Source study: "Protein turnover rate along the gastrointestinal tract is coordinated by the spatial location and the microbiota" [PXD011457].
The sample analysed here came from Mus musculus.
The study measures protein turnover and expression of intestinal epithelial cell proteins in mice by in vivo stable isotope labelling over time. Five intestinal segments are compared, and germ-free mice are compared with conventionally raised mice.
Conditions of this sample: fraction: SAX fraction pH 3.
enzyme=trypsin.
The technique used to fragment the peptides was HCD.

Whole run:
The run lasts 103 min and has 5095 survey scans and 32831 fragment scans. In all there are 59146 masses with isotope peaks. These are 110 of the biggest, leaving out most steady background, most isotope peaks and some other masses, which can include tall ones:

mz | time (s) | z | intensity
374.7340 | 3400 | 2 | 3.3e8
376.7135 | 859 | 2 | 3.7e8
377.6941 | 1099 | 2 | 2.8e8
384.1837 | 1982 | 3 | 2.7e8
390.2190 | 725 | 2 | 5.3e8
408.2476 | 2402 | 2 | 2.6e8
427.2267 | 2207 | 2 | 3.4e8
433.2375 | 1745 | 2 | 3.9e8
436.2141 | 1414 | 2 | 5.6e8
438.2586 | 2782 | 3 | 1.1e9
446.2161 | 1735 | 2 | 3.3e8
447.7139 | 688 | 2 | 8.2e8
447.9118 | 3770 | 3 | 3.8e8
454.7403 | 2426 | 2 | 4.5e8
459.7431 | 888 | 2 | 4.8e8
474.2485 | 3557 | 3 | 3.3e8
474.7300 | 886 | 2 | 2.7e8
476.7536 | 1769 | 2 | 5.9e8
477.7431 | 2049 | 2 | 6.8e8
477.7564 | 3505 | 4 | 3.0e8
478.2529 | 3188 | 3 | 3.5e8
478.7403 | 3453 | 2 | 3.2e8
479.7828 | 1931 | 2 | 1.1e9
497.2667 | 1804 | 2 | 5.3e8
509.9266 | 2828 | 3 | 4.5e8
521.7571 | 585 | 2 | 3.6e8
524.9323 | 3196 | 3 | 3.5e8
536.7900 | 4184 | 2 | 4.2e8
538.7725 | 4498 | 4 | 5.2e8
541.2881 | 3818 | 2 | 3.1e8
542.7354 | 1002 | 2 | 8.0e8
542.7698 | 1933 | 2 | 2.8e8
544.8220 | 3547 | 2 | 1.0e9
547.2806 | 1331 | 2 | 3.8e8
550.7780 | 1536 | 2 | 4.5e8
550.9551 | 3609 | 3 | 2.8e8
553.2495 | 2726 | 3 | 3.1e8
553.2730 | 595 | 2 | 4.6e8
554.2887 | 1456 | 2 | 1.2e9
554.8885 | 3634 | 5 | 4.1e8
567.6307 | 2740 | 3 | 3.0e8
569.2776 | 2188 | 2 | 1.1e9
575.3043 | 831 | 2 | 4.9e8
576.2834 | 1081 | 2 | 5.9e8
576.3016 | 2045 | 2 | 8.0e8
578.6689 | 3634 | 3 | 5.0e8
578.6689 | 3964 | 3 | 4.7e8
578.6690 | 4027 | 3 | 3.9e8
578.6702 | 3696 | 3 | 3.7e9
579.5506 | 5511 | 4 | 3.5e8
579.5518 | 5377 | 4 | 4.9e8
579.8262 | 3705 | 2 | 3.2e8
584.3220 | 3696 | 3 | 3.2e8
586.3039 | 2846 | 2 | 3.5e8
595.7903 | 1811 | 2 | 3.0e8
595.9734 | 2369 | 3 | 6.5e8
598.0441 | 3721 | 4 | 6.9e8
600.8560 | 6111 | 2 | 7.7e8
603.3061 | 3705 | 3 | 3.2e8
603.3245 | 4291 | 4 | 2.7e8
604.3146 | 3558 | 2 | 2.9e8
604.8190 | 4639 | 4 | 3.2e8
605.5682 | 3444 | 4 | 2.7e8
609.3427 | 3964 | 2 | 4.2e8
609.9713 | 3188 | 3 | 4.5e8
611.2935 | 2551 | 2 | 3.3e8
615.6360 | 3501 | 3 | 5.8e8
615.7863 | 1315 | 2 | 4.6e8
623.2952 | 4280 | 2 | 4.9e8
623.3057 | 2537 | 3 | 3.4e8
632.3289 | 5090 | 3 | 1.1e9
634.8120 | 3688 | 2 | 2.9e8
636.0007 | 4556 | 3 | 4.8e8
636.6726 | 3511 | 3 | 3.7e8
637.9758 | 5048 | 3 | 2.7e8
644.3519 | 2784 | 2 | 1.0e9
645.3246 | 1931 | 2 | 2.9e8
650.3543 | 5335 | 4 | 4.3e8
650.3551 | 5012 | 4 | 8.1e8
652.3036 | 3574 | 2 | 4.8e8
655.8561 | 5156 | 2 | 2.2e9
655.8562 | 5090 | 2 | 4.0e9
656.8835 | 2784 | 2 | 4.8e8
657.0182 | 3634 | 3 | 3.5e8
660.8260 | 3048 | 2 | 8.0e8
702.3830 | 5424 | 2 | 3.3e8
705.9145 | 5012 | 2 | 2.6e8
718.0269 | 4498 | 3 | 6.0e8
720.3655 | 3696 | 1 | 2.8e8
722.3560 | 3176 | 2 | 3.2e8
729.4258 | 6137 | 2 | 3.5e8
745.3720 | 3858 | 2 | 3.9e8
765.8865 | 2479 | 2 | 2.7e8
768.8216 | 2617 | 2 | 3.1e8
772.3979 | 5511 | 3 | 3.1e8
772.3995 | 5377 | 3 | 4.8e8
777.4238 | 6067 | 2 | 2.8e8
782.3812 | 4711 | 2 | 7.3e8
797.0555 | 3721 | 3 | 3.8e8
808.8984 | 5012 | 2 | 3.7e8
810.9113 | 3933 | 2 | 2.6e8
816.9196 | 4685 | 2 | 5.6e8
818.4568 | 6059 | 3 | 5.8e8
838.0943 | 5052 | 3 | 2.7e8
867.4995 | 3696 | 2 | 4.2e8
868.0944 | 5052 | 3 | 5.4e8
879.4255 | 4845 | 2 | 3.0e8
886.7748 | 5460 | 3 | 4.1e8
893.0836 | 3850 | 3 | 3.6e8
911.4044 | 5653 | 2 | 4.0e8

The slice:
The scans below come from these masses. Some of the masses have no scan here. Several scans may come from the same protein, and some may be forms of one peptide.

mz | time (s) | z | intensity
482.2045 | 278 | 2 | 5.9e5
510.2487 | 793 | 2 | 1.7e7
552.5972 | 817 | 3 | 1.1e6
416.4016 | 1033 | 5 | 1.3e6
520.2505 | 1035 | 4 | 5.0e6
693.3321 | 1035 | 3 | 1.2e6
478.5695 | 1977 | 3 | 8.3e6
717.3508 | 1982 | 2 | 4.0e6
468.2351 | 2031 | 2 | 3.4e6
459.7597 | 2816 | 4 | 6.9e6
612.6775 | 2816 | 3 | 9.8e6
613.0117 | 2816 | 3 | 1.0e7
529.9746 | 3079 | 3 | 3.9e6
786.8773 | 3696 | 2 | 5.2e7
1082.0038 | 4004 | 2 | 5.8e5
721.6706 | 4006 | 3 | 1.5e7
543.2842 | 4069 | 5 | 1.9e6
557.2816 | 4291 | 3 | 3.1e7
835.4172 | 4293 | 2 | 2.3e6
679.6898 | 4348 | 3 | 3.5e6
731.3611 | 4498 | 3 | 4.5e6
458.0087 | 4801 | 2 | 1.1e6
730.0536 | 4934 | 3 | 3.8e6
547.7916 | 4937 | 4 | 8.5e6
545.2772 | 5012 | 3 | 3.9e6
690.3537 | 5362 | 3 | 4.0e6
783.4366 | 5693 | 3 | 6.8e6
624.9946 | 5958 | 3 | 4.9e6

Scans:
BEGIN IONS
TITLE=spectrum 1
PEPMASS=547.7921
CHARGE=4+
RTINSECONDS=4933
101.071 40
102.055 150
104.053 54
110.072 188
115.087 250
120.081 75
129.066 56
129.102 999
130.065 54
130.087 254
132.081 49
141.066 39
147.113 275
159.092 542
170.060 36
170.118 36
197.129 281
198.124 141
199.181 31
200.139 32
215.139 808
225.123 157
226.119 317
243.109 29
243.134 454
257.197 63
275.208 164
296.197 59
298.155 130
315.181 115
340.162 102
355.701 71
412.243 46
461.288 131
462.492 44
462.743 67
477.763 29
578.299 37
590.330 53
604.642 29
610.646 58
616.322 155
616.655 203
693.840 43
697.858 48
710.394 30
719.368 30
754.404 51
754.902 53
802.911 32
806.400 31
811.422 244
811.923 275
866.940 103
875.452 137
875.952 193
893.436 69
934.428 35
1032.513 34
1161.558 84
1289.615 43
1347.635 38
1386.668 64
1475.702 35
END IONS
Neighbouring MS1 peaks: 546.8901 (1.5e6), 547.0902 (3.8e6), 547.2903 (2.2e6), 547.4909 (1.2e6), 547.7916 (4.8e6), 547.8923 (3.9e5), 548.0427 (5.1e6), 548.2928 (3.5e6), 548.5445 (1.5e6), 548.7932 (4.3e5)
Proposed sequence: ELVPQNLTRLMSSEEWKK
Reliability: confident
Competing matches: none in contention
Protein: Unconventional myosin-VIIb (Myo7b, Q99MZ6)
Labelled peaks:
101.071 imm Q
102.055 a1
104.053 imm M
129.102 y1-H2O
130.087 y1-NH3
147.113 y1
159.092 imm W
197.129 internal-VP
198.124 internal-PQ-CO
215.139 a2
225.123 b2-H2O
226.119 internal-PQ
243.109 internal-QN
243.134 b2
257.197 y2-H2O
275.208 y2
315.181 internal-WK
340.162 internal-PQN
461.288 y3
462.492 y15^4
462.743 y15^4 13C
590.330 y4
616.322 y15^3
616.655 y15^3 13C
697.858 y11^2
710.394 internal-PQNLTR
719.368 y5
754.404 y12^2
754.902 y12^2 13C
802.911 y13-NH3^2
806.400 y6
811.422 y13^2
811.923 y13^2 13C
866.940 y14-NH3^2
875.452 y14^2
875.952 y14^2 13C
893.436 y7

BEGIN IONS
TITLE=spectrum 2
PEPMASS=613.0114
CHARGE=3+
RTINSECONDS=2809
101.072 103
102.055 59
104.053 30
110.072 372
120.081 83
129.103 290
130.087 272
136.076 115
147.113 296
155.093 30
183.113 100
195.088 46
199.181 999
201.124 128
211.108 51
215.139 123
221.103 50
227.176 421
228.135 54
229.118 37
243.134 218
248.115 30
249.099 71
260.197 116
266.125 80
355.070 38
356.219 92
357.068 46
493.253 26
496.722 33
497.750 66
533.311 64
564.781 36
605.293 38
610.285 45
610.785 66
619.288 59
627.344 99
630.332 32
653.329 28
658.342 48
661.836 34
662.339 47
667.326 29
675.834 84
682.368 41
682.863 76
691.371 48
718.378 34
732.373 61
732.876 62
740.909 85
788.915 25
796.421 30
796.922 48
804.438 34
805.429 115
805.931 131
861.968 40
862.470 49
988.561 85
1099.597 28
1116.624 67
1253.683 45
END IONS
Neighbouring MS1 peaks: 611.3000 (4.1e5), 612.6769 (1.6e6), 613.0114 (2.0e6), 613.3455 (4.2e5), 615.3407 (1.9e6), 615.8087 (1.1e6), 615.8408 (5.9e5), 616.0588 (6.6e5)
Proposed sequence: LLEVQHQALRDC(+57.02)LIK via the M+1 peak
Reliability: confident
Competing matches: none in contention
Protein: Unconventional myosin-VIIb (Myo7b, Q99MZ6)
Labelled peaks:
101.072 imm Q
102.055 imm E
110.072 imm H
129.103 y1-H2O
130.087 y1-NH3
147.113 y1
199.181 a2
201.124 internal-EV-CO
211.108 internal-EV-H2O
215.139 internal-LE-CO
227.176 b2
228.135 internal-VQ
229.118 internal-EV
243.134 internal-LE
260.197 y2
266.125 internal-QH
356.219 b3
493.253 internal-VQHQ
533.311 y4
627.344 y10^2
630.332 y5-H2O
682.368 y11-H2O^2
682.863 y11-NH3^2
691.371 y11^2
732.373 b12^2
732.876 b12^2 13C
740.909 y12^2
788.915 b13^2
796.421 y13-H2O^2
796.922 y13-NH3^2
804.438 y6
805.429 y13^2
805.931 y13^2 13C
861.968 y14^2
862.470 y14^2 13C
988.561 y8
1099.597 y9-NH3
1116.624 y9
1253.683 y10

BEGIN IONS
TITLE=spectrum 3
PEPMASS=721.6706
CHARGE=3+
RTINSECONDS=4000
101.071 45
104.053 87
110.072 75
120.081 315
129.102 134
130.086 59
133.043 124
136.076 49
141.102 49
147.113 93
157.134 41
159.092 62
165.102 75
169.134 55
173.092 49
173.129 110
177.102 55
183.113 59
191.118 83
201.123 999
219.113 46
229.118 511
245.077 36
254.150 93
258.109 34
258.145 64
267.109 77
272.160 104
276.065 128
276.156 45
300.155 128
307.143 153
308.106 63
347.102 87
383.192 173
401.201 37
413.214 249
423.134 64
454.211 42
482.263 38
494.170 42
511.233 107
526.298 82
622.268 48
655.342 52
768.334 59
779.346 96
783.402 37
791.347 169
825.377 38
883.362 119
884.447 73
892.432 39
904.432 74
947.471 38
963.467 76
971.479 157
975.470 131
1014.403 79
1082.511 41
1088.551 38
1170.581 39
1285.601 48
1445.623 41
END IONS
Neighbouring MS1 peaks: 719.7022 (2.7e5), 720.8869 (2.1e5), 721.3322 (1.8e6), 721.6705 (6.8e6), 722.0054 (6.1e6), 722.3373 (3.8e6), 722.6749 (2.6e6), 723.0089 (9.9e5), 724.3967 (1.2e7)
Proposed sequence: DLATVAFC(+57.02)DAQSTQEIHEK
Reliability: confident
Competing matches: none in contention
Protein: C-terminal-binding protein 2 (Ctbp2, P56546)
Labelled peaks:
101.071 imm Q
110.072 imm H
120.081 imm F
129.102 y1-H2O
130.086 y1-NH3
133.043 imm C(cam)
147.113 y1
173.092 internal-AT
191.118 internal-AF-CO
201.123 a2
219.113 internal-AF
229.118 b2
258.109 internal-QE
258.145 y2-H2O
267.109 internal-HE
272.160 a3
276.065 internal-C(+57.02)D
276.156 y2
300.155 b3
308.106 internal-FC(+57.02)
347.102 internal-C(+57.02)DA
383.192 b4-H2O
401.201 b4
413.214 y3
423.134 internal-FC(+57.02)D
482.263 b5-H2O
494.170 internal-AFC(+57.02)D
526.298 y4
655.342 y5
783.402 y6
884.447 y7
971.479 y8
1082.511 y9-NH3
1170.581 y10
1285.601 y11
1445.623 y12

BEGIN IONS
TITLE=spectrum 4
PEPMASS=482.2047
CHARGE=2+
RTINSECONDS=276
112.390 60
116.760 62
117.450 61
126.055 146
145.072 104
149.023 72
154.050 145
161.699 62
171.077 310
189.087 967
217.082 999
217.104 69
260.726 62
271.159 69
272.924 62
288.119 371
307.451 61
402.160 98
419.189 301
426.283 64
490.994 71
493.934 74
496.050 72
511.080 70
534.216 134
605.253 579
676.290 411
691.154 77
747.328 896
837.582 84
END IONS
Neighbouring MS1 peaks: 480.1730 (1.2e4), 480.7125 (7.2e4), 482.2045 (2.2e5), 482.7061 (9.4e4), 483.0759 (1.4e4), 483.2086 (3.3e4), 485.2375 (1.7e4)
Proposed sequence: TDADGNQDK
Reliability: fairly confident
Competing matches: none in contention
Protein: Isoform 2 of Nuclear receptor coactivator 1 (Ncoa1, P70365-2)
Labelled peaks:
189.087 a2
217.082 b2
288.119 b3
676.290 y6
747.328 y7

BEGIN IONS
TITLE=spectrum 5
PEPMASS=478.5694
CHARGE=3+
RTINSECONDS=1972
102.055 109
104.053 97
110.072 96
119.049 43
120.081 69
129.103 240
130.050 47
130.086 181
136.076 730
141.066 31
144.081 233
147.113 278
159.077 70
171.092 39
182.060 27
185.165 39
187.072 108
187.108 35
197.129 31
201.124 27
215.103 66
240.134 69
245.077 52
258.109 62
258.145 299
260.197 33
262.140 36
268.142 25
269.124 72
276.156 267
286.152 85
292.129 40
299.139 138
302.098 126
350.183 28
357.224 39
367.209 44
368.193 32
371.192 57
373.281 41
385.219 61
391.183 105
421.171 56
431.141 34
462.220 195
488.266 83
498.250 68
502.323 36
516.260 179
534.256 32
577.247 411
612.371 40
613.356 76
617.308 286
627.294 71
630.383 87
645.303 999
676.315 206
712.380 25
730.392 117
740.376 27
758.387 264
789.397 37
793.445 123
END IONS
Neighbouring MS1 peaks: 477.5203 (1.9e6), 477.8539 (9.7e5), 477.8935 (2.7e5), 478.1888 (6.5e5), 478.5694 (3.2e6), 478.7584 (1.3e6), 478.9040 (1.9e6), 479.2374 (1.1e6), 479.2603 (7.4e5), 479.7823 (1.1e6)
Proposed sequence: ERVMEIVDADEK
Reliability: confident
Competing matches: none in contention
Protein: FACT complex subunit SPT16 (Supt16h, Q920B9)
Labelled peaks:
102.055 a1
104.053 imm M
129.103 y1-H2O
130.086 y1-NH3
147.113 y1
159.077 internal-DA-CO
187.072 internal-DA
187.108 internal-VD-CO
215.103 internal-VD
245.077 internal-DE
258.145 y2-H2O
268.142 b2-H2O
269.124 b2-NH3
276.156 y2
286.152 b2
302.098 internal-DAD
357.224 a3
367.209 b3-H2O
368.193 b3-NH3
385.219 b3
391.183 y3
431.141 internal-DADE
462.220 y4
488.266 a4
498.250 b4-H2O
516.260 b4
577.247 y5
617.308 a5
627.294 b5-H2O
645.303 b5
676.315 y6
730.392 a6
740.376 b6-H2O
758.387 b6
789.397 y7

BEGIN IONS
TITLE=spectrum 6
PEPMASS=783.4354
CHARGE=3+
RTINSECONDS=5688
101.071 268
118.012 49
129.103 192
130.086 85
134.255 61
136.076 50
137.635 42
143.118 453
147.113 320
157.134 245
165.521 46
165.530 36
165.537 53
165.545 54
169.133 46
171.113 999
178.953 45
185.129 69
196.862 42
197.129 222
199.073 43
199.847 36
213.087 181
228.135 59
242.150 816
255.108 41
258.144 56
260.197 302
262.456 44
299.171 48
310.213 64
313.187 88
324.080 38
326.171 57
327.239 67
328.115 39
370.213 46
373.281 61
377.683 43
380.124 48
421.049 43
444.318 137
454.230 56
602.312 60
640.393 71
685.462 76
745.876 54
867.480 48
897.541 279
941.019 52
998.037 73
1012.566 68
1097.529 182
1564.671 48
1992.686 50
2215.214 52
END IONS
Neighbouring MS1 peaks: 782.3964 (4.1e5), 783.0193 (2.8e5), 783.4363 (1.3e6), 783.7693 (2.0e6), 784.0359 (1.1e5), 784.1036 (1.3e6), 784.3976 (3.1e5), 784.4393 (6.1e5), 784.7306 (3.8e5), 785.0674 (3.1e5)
Proposed sequence: VAALNGQRLGLQDDPDLQALLK
Reliability: fairly confident
Competing matches: none in contention
Protein: Phosphoinositide phospholipase C (Plcd1, G5DDB7)
Labelled peaks:
101.071 imm Q
129.103 y1-H2O
130.086 y1-NH3
143.118 a2
147.113 y1
157.134 internal-AL-CO
171.113 b2
185.129 internal-AL
213.087 internal-DP
228.135 internal-LN
242.150 b3
260.197 y2
299.171 internal-ALN
313.187 internal-LQA
326.171 internal-PDL
328.115 internal-DDP
373.281 y3
444.318 y4
454.230 internal-PDLQ
685.462 y6
897.541 y8
1012.566 y9

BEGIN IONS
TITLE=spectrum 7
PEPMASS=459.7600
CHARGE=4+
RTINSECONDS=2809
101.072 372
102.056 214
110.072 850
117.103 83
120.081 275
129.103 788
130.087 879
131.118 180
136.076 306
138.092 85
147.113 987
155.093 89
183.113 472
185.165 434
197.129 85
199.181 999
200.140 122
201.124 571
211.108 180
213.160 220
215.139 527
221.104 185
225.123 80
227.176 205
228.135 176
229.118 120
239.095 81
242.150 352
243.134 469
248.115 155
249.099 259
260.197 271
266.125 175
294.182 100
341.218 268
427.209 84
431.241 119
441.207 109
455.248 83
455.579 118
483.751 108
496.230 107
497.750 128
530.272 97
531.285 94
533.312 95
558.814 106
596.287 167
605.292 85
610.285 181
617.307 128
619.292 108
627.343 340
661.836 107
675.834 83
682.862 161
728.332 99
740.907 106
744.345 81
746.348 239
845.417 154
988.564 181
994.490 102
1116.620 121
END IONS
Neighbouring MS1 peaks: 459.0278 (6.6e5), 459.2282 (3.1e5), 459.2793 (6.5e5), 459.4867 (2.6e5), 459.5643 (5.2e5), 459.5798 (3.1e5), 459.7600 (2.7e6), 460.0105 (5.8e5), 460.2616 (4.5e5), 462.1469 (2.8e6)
Proposed sequence: LLEVQHQALRDC(+57.02)LIK
Reliability: confident
Competing matches: none in contention
Protein: Unconventional myosin-VIIb (Myo7b, Q99MZ6)
Labelled peaks:
101.072 imm Q
102.056 imm E
110.072 imm H
129.103 y1-H2O
130.087 y1-NH3
147.113 y1
199.181 a2
227.176 b2
260.197 y2
533.312 y4
558.814 y9^2
627.343 y10^2
682.862 y11-NH3^2
740.907 y12^2
988.564 y8
1116.620 y9

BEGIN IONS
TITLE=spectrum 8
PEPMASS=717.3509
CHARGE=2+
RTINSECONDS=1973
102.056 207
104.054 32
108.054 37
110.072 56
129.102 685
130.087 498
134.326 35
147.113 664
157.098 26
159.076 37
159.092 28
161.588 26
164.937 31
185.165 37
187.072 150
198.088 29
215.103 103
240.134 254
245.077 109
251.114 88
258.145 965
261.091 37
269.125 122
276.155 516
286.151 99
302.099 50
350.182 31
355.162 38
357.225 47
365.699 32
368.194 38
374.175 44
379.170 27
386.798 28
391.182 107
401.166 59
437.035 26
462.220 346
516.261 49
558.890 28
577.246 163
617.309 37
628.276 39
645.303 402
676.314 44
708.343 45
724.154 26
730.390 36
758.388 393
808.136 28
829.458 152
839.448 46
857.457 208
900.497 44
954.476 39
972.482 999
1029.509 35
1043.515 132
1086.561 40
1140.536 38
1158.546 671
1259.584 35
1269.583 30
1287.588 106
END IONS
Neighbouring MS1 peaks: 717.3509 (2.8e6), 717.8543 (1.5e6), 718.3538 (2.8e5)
The same neutral mass as scan 5, in a different charge state and at about the same time. The peaks in common include that scan's b5, b6, y1, y2, y3, y4, y5 and y6.
Proposed sequence: ERVMEIVDADEK
Reliability: confident
Competing matches: none in contention
Protein: FACT complex subunit SPT16 (Supt16h, Q920B9)
Labelled peaks:
102.056 a1
104.054 imm M
129.102 y1-H2O
130.087 y1-NH3
147.113 y1
159.076 internal-DA-CO
187.072 internal-DA
215.103 internal-VD
245.077 internal-DE
258.145 y2-H2O
261.091 internal-ME
269.125 b2-NH3
276.155 y2
286.151 b2
302.099 internal-DAD
357.225 a3
368.194 b3-NH3
374.175 internal-MEI
391.182 y3
401.166 internal-VDAD
462.220 y4
516.261 b4
577.246 y5
617.309 a5
628.276 b5-NH3
645.303 b5
676.314 y6
708.343 parent-H2O^2
730.390 a6
758.388 b6
829.458 a7
839.448 b7-H2O
857.457 b7
954.476 b8-H2O
972.482 b8
1043.515 b9
1140.536 b10-H2O
1158.546 b10
1269.583 b11-H2O
1287.588 b11

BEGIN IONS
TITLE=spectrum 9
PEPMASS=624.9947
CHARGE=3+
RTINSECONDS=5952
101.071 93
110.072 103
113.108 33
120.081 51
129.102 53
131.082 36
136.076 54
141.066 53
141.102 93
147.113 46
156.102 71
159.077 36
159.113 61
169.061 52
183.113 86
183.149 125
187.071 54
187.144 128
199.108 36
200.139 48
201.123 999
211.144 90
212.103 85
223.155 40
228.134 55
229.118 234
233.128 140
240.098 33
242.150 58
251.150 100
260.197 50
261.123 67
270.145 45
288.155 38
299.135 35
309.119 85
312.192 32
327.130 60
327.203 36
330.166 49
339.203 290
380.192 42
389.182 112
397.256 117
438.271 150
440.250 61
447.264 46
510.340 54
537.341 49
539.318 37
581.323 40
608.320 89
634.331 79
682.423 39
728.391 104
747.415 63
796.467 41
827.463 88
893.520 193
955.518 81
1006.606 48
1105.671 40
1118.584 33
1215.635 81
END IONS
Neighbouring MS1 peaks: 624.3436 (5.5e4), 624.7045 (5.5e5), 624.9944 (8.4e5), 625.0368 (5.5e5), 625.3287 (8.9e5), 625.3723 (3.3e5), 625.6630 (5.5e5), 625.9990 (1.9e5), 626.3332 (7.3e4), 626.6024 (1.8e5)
Proposed sequence: EGASVTLPYQVFFMRK
Reliability: confident
Competing matches: none in contention
Protein: Unconventional myosin-VIIb (Myo7b, Q99MZ6)
Labelled peaks:
101.071 imm Q
120.081 imm F
129.102 y1-H2O
136.076 imm Y
147.113 y1
159.077 a2
169.061 b2-H2O
187.071 b2
240.098 b3-H2O
327.130 b4-H2O
581.323 y4
608.320 y9^2
728.391 y5
827.463 y6
955.518 y7
1118.584 y8
1215.635 y9
Apparently also in the isolation window: DITPLQVVLPNTALHLK, 3+, precursor 624.70. Ions: b2 229.118, y2 260.197, b3 330.166, y3 397.256, y4 510.340, y6 682.423, y7 796.467, y8 893.520, y9 1006.606, y10 1105.671

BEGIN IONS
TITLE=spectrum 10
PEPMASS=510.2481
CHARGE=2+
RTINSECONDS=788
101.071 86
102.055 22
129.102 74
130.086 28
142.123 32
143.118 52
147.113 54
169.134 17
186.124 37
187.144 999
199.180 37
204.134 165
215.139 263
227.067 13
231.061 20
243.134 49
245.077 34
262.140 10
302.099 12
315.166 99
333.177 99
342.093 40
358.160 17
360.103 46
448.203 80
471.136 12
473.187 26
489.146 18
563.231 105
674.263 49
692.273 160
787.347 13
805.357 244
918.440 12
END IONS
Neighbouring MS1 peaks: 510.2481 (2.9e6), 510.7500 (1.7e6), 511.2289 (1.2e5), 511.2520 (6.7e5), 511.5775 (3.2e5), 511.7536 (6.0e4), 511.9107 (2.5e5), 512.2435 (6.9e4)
Proposed sequence: TLIEDDEGK
Reliability: confident
Competing matches: none in contention
Protein: Unconventional myosin-VIIb (Myo7b, Q99MZ6)
Labelled peaks:
102.055 imm E
129.102 y1-H2O
130.086 y1-NH3
147.113 y1
186.124 y2-H2O
187.144 a2
204.134 y2
215.139 b2
227.067 internal-ED-H2O
231.061 internal-DD
243.134 internal-IE
245.077 internal-ED
302.099 internal-DEG
315.166 y3-H2O
333.177 y3
342.093 internal-EDD-H2O
358.160 internal-IED
360.103 internal-EDD
448.203 y4
473.187 internal-IEDD
489.146 internal-EDDE
563.231 y5
674.263 y6-H2O
692.273 y6
787.347 y7-H2O
805.357 y7
918.440 y8

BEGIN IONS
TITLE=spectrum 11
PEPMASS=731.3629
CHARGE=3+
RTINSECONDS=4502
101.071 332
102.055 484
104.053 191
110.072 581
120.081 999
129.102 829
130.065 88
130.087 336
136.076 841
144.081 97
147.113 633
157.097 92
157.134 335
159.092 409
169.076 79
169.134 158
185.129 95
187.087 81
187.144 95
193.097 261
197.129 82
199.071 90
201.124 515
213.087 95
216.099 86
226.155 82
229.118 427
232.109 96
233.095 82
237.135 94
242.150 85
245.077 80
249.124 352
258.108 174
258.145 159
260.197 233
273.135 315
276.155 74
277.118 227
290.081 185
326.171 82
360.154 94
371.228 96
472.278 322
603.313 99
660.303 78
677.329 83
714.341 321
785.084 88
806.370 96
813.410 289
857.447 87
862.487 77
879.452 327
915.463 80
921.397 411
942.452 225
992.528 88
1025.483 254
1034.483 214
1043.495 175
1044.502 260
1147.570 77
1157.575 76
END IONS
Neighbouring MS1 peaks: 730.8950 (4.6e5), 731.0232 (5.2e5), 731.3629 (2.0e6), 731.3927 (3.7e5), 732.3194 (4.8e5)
Proposed sequence: ALERDEVETLIDEQC(+57.02)ELK via the M+2 peak
Reliability: confident
Competing matches: none in contention
Protein: Calcium-transporting ATPase type 2C member 2 (Atp2c2, A7L9Z8)
Labelled peaks:
101.071 imm Q
102.055 imm E
129.102 y1-H2O
130.087 y1-NH3
147.113 y1
157.134 a2
185.129 b2
260.197 y2
371.228 y3-H2O
660.303 y5-NH3
677.329 y5
714.341 b6
806.370 y6
813.410 b7
921.397 y7
942.452 b8
1025.483 b9-H2O
1034.483 y8
1043.495 b9
1044.502 b9 13C
1147.570 y9

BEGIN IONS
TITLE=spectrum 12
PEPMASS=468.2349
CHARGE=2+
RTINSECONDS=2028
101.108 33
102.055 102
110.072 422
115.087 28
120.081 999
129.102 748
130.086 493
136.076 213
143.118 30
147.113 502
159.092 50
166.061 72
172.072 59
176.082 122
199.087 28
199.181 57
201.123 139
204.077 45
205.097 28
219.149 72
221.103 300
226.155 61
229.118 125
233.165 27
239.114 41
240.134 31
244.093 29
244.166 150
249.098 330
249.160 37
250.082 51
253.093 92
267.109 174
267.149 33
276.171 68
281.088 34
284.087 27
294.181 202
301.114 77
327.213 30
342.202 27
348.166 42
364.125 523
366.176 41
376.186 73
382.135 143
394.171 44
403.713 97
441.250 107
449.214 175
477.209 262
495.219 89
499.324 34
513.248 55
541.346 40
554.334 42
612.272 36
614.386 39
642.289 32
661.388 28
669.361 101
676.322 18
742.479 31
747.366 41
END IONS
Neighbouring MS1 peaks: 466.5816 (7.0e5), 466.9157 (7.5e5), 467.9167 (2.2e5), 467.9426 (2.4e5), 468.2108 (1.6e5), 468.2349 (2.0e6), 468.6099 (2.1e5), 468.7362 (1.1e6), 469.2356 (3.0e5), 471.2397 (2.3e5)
Proposed sequence: EHDLFFK
Reliability: confident
Competing matches: none in contention
Protein: Phospholipid-transporting ATPase IF (Atp11b, Q6DFW5)
Labelled peaks:
101.108 imm K
102.055 a1
110.072 imm H
120.081 imm F
129.102 y1-H2O
130.086 y1-NH3
147.113 y1
201.123 internal-DL-CO
229.118 internal-DL
239.114 a2
249.098 b2-H2O
253.093 internal-HD
267.109 b2
276.171 y2-H2O
294.181 y2
364.125 b3-H2O
366.176 internal-HDL
376.186 internal-DLF
382.135 b3
403.713 y6^2
441.250 y3
477.209 b4-H2O
495.219 b4
513.248 internal-HDLF
554.334 y4
642.289 b5
669.361 y5
Apparently also in the isolation window: GIRLTIAEERDK, 3+, precursor 467.60. Ions: b3 327.213, b5 541.346, y5 676.322, y6 747.366

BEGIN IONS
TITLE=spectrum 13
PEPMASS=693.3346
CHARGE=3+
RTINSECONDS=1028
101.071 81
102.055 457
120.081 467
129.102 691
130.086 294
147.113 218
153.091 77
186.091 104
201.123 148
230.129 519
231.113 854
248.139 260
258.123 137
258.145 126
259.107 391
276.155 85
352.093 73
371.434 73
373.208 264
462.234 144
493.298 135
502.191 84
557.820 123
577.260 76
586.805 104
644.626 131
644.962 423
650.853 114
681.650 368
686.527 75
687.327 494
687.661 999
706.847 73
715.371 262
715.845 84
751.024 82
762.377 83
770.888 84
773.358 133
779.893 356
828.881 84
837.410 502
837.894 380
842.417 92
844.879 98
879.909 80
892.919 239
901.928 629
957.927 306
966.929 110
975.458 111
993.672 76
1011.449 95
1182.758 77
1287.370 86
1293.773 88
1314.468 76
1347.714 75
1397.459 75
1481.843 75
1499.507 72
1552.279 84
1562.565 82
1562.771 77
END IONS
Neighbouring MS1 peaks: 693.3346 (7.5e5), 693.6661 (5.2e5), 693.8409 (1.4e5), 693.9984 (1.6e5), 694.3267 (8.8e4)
Proposed sequence: QFEDEEGEERTRAKPEK
Reliability: confident
Competing matches: none in contention
Protein: Apoptotic chromatin condensation inducer in the nucleus (Acin1, Q9JIX8)
Labelled peaks:
101.071 a1
102.055 imm E
120.081 imm F
129.102 y1-H2O
130.086 y1-NH3
147.113 y1
248.139 a2
258.123 b2-H2O
258.145 y2-H2O
259.107 b2-NH3
276.155 y2
373.208 y3
493.298 y8^2
502.191 b4-H2O
557.820 y9^2
650.853 y11^2
687.327 parent-H2O^3
687.661 parent-NH3^3
715.371 y12^2
770.888 y13-H2O^2
779.893 y13^2
837.410 y14^2
844.879 b14-NH3^2
892.919 b15-H2O^2
901.928 b15^2
957.927 b16-NH3^2
975.458 y16^2

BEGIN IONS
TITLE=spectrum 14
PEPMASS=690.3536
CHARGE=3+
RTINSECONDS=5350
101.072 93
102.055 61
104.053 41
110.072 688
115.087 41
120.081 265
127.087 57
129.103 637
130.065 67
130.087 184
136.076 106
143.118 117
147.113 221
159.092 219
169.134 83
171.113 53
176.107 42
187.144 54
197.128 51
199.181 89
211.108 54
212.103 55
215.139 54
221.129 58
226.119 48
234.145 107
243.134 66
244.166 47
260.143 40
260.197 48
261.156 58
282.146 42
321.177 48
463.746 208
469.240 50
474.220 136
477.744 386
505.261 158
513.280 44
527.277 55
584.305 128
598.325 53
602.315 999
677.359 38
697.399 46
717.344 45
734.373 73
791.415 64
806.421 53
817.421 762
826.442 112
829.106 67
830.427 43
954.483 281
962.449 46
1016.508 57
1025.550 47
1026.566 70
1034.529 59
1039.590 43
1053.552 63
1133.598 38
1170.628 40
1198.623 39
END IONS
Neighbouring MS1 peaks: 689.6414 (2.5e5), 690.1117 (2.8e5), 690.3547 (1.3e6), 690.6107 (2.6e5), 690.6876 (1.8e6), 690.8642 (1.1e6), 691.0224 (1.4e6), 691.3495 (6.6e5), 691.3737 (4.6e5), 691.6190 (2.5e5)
Proposed sequence: (+42.01)-SVFRLGDHVWLDPPSSSK
Reliability: confident
Competing matches: none in contention
Protein: Unconventional myosin-VIIb (Myo7b, Q99MZ6)
Labelled peaks:
102.055 a1
110.072 imm H
120.081 imm F
129.103 y1-H2O
130.087 y1-NH3
143.118 internal-LG-CO
147.113 y1
159.092 imm W
171.113 internal-LG
211.108 b2-H2O
234.145 y2
282.146 internal-PPS
321.177 y3
477.744 b8^2
505.261 y5
527.277 b9^2
584.305 y6-H2O
602.315 y6
717.344 y7
734.373 b12^2
817.421 b7
830.427 y8
954.483 b8
1016.508 y9
1025.550 a9
1053.552 b9

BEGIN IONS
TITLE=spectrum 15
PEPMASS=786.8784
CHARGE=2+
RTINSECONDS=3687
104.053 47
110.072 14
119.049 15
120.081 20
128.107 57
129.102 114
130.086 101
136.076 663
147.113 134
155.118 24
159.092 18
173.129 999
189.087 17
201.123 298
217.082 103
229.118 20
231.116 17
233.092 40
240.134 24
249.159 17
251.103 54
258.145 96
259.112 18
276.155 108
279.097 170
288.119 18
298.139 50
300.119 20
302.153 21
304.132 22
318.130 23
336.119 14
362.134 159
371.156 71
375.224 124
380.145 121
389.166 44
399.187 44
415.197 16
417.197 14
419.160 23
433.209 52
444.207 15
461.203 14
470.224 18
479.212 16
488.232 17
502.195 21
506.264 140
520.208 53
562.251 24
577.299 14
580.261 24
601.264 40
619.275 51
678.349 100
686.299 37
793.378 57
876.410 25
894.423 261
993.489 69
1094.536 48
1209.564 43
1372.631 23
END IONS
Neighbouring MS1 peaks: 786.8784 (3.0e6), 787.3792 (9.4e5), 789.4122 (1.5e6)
Proposed sequence: SIYDTVTDTAMVEK
Reliability: confident
Competing matches: none in contention
Protein: Unconventional myosin-VIIb (Myo7b, Q99MZ6)
Labelled peaks:
104.053 imm M
129.102 y1-H2O
130.086 y1-NH3
136.076 imm Y
147.113 y1
173.129 a2
189.087 internal-DT-CO
201.123 b2
217.082 internal-DT
229.118 internal-VE
231.116 internal-MV
251.103 internal-YD-CO
258.145 y2-H2O
276.155 y2
279.097 internal-YD
288.119 internal-DTA
300.119 internal-TDT-H2O
302.153 internal-AMV
304.132 internal-TAM
318.130 internal-TDT
362.134 internal-YDT-H2O
375.224 y3
380.145 internal-YDT
389.166 internal-TDTA
417.197 internal-DTVT
419.160 internal-DTAM
461.203 b4-H2O
479.212 b4
506.264 y4
562.251 b5-H2O
577.299 y5
580.261 b5
678.349 y6
793.378 y7
876.410 y8-H2O
894.423 y8
993.489 y9
1094.536 y10
1209.564 y11
1372.631 y12

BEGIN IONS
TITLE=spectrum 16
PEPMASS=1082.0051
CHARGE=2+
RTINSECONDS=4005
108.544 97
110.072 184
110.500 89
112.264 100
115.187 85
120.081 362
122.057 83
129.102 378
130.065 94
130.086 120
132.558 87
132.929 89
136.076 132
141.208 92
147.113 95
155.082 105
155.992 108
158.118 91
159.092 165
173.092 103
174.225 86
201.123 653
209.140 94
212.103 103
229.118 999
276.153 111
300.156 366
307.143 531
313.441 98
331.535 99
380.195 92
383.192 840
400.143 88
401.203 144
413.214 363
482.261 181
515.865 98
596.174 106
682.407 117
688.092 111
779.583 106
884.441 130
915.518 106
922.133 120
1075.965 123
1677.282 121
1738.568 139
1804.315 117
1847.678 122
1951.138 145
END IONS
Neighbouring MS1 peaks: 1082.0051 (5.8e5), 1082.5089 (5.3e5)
The same neutral mass as scan 3, in a different charge state and at about the same time. Recurring here: scan 3's b2, b3, b4, y1, y2, y3 and y7.
Proposed sequence: DLATVAFC(+57.02)DAQSTQEIHEK
Reliability: fairly confident
Competing matches: none in contention
Protein: C-terminal-binding protein 2 (Ctbp2, P56546)
Labelled peaks:
110.072 imm H
120.081 imm F
129.102 y1-H2O
130.086 y1-NH3
147.113 y1
155.082 internal-AT-H2O
173.092 internal-AT
201.123 a2
229.118 b2
276.153 y2
300.156 b3
380.195 internal-EIH
383.192 b4-H2O
401.203 b4
413.214 y3
482.261 b5-H2O
884.441 y7

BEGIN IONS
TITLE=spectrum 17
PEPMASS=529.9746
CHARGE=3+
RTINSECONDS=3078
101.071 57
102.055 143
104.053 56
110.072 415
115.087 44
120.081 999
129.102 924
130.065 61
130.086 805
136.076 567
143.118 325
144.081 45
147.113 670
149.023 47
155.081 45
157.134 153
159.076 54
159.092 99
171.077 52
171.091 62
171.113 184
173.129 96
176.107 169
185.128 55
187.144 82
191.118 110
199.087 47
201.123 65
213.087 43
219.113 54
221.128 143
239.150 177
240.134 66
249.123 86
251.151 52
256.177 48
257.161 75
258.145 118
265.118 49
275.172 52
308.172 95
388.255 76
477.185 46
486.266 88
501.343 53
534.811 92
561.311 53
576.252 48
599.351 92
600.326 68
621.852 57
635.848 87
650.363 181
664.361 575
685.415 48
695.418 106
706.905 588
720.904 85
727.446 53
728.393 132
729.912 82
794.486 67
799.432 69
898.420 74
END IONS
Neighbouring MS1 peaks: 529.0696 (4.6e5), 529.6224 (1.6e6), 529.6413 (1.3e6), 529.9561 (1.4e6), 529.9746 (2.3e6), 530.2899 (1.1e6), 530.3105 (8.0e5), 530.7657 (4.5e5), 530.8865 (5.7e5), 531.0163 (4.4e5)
Proposed sequence: VRETIEALRMAGIK via the M+1 peak
Reliability: confident
Competing matches: none in contention
Protein: Phospholipid-transporting ATPase IF (Atp11b, Q6DFW5)
Labelled peaks:
102.055 imm E
104.053 imm M
120.081 b2-NH3^2
129.102 y1-H2O
130.086 y1-NH3
147.113 y1
239.150 b2-NH3
256.177 b2
388.255 y4
486.266 b4
534.811 b9^2
599.351 b5
600.326 b10^2
635.848 b11^2
664.361 b12^2
720.904 b13^2
728.393 b6
799.432 b7

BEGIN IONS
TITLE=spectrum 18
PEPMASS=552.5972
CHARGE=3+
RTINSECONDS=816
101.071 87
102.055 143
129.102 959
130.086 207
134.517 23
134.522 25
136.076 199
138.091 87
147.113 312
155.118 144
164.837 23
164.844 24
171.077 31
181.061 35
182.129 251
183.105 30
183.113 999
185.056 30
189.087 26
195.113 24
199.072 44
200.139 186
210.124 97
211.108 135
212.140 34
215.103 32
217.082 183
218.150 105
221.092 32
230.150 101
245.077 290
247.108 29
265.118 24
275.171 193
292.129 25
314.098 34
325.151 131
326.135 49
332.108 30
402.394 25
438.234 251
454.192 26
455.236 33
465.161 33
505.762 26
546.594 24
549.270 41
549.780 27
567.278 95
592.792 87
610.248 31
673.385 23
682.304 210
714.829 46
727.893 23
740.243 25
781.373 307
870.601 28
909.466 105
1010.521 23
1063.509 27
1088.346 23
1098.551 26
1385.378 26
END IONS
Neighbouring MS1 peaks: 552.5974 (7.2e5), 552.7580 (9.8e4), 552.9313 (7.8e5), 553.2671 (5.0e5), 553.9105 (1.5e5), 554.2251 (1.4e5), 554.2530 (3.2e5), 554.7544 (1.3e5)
Proposed sequence: QVDESSTKVDEYGAK
Reliability: confident
Competing matches: none in contention
Protein: General transcription and DNA repair factor IIH helicase/translocase subunit XPB (Ercc3, P49135)
Labelled peaks:
101.071 a1
102.055 imm E
129.102 y1-H2O
130.086 y1-NH3
136.076 imm Y
138.091 y3^2
147.113 y1
171.077 internal-ST-H2O
189.087 internal-ST
199.072 internal-ES-H2O
200.139 a2
210.124 b2-H2O
211.108 b2-NH3
212.140 internal-TK-H2O
215.103 internal-VD
217.082 internal-ES
218.150 y2
221.092 internal-YG
230.150 internal-TK
245.077 internal-DE
275.171 y3
292.129 internal-YGA
314.098 internal-DES-H2O
325.151 b3-H2O
326.135 b3-NH3
332.108 internal-DES
438.234 y4
454.192 b4-H2O
455.236 y8^2
465.161 internal-DEYG
505.762 y9^2
546.594 parent-H2O^3
567.278 y5
592.792 y11^2
682.304 y6
714.829 y13^2
781.373 y7
909.466 y8
1010.521 y9

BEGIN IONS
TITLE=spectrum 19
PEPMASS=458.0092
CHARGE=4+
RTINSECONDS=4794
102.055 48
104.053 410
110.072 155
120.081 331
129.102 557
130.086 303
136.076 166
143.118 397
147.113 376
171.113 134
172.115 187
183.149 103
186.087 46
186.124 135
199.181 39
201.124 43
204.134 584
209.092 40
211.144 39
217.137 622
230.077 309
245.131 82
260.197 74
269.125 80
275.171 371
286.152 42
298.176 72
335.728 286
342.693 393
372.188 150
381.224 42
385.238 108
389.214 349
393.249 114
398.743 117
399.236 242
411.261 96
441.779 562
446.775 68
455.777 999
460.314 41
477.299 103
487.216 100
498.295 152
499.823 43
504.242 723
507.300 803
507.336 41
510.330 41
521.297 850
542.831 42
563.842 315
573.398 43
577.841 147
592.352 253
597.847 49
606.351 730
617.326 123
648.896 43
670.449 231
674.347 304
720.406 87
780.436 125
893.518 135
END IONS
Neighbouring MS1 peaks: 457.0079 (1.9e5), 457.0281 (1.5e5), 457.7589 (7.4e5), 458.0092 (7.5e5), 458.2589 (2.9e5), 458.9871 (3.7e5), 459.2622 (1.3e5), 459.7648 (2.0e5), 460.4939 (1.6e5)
Proposed sequence: ERELRLLMLGLDNAGK via the M+1 peak
Reliability: confident
Competing matches: none in contention
Protein: ADP-ribosylation factor-like protein 2 (Arl2, Q9D0J4)
Labelled peaks:
102.055 a1
104.053 imm M
129.102 y1-H2O
130.086 y1-NH3
143.118 internal-LG-CO
147.113 y1
171.113 internal-LG
186.087 internal-NA
186.124 y2-H2O
204.134 y2
217.137 internal-LM-CO
230.077 internal-DN
245.131 internal-LM
269.125 b2-NH3
275.171 y3
286.152 b2
342.693 b5^2
372.188 y4-NH3
389.214 y4
399.236 b6^2
446.775 b7-H2O^2
455.777 b7^2
487.216 y5-NH3
504.242 y5
521.297 b8^2
577.841 b9^2
606.351 b10^2
617.326 y6
674.347 y7
720.406 b12^2
780.436 b6-NH3
893.518 b7-NH3

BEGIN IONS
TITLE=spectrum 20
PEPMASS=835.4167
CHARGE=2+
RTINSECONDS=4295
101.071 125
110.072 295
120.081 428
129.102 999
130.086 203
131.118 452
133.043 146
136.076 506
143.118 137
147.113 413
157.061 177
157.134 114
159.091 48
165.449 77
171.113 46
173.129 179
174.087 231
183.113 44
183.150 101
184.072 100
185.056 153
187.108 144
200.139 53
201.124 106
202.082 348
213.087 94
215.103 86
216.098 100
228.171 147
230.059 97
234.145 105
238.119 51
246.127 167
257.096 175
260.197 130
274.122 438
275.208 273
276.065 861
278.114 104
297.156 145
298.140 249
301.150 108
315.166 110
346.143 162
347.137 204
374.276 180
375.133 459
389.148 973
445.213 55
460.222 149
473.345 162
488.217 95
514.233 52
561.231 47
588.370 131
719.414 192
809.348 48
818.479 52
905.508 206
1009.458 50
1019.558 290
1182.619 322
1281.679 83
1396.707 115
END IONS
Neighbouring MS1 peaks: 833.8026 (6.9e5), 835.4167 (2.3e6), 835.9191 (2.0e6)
Proposed sequence: IC(+57.02)DVYNSVMDVVKK
Reliability: confident
Competing matches: none in contention
Protein: FACT complex subunit SPT16 (Supt16h, Q920B9)
Labelled peaks:
129.102 y1-H2O
130.086 y1-NH3
133.043 imm C(cam)
136.076 imm Y
147.113 y1
246.127 a2
274.122 b2
275.208 y2
301.150 internal-NSV
346.143 internal-VMD
374.276 y3
375.133 internal-C(+57.02)DV
389.148 b3
445.213 internal-VMDV
460.222 a4
473.345 y4
488.217 b4
588.370 y5
719.414 y6
818.479 y7
905.508 y8
1019.558 y9
1182.619 y10
1281.679 y11
1396.707 y12

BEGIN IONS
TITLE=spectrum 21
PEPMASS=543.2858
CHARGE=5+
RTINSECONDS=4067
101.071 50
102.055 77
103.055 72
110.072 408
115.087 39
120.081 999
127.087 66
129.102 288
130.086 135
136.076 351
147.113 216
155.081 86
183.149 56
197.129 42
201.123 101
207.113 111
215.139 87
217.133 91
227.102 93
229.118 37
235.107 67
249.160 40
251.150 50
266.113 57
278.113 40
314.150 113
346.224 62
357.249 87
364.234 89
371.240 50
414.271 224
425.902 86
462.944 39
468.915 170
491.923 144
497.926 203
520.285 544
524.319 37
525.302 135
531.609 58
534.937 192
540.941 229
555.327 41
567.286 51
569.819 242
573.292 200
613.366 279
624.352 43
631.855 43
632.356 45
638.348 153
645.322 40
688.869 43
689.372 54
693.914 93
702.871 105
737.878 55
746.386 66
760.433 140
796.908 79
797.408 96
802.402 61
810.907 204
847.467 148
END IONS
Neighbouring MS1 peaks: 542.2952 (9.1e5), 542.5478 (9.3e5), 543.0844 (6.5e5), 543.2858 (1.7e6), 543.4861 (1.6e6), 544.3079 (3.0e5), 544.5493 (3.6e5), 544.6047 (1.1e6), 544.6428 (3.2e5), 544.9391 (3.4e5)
Proposed sequence: EGRIRGAALDVHESEPFSFAQGPLK via the M+1 peak
Reliability: confident
Competing matches: none in contention
Protein: C-terminal-binding protein 2 (Ctbp2, P56546)
Labelled peaks:
101.071 imm Q
102.055 a1
110.072 imm H
120.081 imm F
127.087 internal-GP-CO
129.102 y1-H2O
130.086 y1-NH3
147.113 y1
155.081 internal-GP
201.123 internal-LD-CO
207.113 internal-FS-CO
227.102 internal-EP
229.118 internal-LD
235.107 internal-FS
357.249 y3
414.271 y4
425.902 b12^3
468.915 b13^3
497.926 b14^3
520.285 b10^2
525.302 y5-NH3
540.941 b15^3
569.819 b11^2
573.292 b16^3
613.366 y6
638.348 b12^2
702.871 b13^2
737.878 b14-NH3^2
746.386 b14^2
760.433 y7
802.402 b15-NH3^2
810.907 b15^2
847.467 y8

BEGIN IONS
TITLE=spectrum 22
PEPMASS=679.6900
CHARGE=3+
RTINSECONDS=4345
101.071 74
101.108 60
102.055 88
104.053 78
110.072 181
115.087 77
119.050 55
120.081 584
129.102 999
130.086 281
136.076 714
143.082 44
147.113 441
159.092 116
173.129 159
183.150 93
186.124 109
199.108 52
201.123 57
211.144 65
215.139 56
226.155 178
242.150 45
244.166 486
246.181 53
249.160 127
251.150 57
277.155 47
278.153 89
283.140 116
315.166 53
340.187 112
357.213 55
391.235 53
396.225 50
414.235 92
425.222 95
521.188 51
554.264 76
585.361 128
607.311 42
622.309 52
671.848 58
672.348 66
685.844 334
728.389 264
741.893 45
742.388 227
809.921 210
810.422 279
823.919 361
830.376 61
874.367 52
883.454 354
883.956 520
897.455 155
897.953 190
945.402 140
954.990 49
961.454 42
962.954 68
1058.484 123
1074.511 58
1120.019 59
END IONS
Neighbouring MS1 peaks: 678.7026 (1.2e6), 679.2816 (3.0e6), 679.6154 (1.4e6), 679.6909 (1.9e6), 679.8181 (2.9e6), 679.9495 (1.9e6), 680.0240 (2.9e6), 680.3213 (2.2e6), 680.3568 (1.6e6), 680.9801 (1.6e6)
Proposed sequence: ASWEERDRVIQIYFPK
Reliability: fairly confident
Competing matches: none in contention
Protein: Small ribosomal subunit protein mS22 (Mrps22, Q9CXW2)
Labelled peaks:
101.071 imm Q
101.108 imm K
102.055 imm E
120.081 imm F
129.102 y1-H2O
130.086 y1-NH3
136.076 imm Y
147.113 y1
159.092 imm W
226.155 y2-H2O
244.166 y2
391.235 y3
685.844 b11^2
742.388 b12^2
823.919 b13^2
874.367 b7
897.455 b14^2
897.953 b14^2 13C

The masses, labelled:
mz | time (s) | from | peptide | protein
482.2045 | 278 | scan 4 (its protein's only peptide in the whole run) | TDADGNQDK | Ncoa1 (rests on one peptide)
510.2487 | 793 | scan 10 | TLIEDDEGK | Myo7b
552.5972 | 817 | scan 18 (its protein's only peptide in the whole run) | QVDESSTKVDEYGAK | Ercc3 (rests on one peptide)
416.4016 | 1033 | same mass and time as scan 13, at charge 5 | QFEDEEGEERTRAKPEK | Acin1
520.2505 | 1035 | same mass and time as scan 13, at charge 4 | QFEDEEGEERTRAKPEK | Acin1
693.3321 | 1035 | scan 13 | QFEDEEGEERTRAKPEK | Acin1
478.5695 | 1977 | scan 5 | ERVMEIVDADEK | Supt16h
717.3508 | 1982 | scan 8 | ERVMEIVDADEK | Supt16h
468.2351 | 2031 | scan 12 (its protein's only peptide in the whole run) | EHDLFFK | Atp11b (rests on one peptide)
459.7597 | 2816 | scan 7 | LLEVQHQALRDC(+57.02)LIK | Myo7b
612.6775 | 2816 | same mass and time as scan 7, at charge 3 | LLEVQHQALRDC(+57.02)LIK | Myo7b
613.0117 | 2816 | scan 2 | LLEVQHQALRDC(+57.02)LIK via the M+1 peak | Myo7b
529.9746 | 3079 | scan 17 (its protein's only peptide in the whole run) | VRETIEALRMAGIK via the M+1 peak | Atp11b (rests on one peptide)
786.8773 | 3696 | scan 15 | SIYDTVTDTAMVEK | Myo7b
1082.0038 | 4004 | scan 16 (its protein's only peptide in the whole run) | DLATVAFC(+57.02)DAQSTQEIHEK | Ctbp2 (rests on one peptide)
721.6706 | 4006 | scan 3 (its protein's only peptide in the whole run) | DLATVAFC(+57.02)DAQSTQEIHEK | Ctbp2 (rests on one peptide)
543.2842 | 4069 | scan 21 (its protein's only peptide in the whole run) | EGRIRGAALDVHESEPFSFAQGPLK via the M+1 peak | Ctbp2 (rests on one peptide)
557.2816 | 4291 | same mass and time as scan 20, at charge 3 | IC(+57.02)DVYNSVMDVVKK | Supt16h
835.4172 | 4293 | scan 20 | IC(+57.02)DVYNSVMDVVKK | Supt16h
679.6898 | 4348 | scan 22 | ASWEERDRVIQIYFPK | Mrps22
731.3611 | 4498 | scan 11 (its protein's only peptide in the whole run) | ALERDEVETLIDEQC(+57.02)ELK via the M+2 peak | Atp2c2 (rests on one peptide)
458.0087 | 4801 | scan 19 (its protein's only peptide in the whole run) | ERELRLLMLGLDNAGK via the M+1 peak | Arl2 (rests on one peptide)
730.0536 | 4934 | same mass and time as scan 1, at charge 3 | ELVPQNLTRLMSSEEWKK | Myo7b
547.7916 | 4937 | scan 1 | ELVPQNLTRLMSSEEWKK | Myo7b
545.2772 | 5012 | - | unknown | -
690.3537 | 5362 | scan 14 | (+42.01)-SVFRLGDHVWLDPPSSSK | Myo7b
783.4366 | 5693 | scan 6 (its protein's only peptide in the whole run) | VAALNGQRLGLQDDPDLQALLK | Plcd1 (rests on one peptide)
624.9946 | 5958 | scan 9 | EGASVTLPYQVFFMRK | Myo7b

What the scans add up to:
- Scans 1, 2, 7, 9, 10, 14 and 15: 6 peptides of Unconventional myosin-VIIb (Myo7b, Q99MZ6). These scans cover residues 2-19, 36-44, 358-372, 904-917, 1875-1890 and 1956-1973 of its 2113 residues.
- Scans 3, 16 and 21: 2 peptides of C-terminal-binding protein 2 (Ctbp2, P56546). These scans cover residues 53-71 and 287-311 of its 445 residues.
- Scans 5, 8 and 20: 2 peptides of FACT complex subunit SPT16 (Supt16h, Q920B9). These scans cover residues 200-211 and 322-335 of its 1047 residues.
- Scans 12 and 17: 2 peptides of Phospholipid-transporting ATPase IF (Atp11b, Q6DFW5). These scans cover residues 483-489 and 687-700 of its 1175 residues.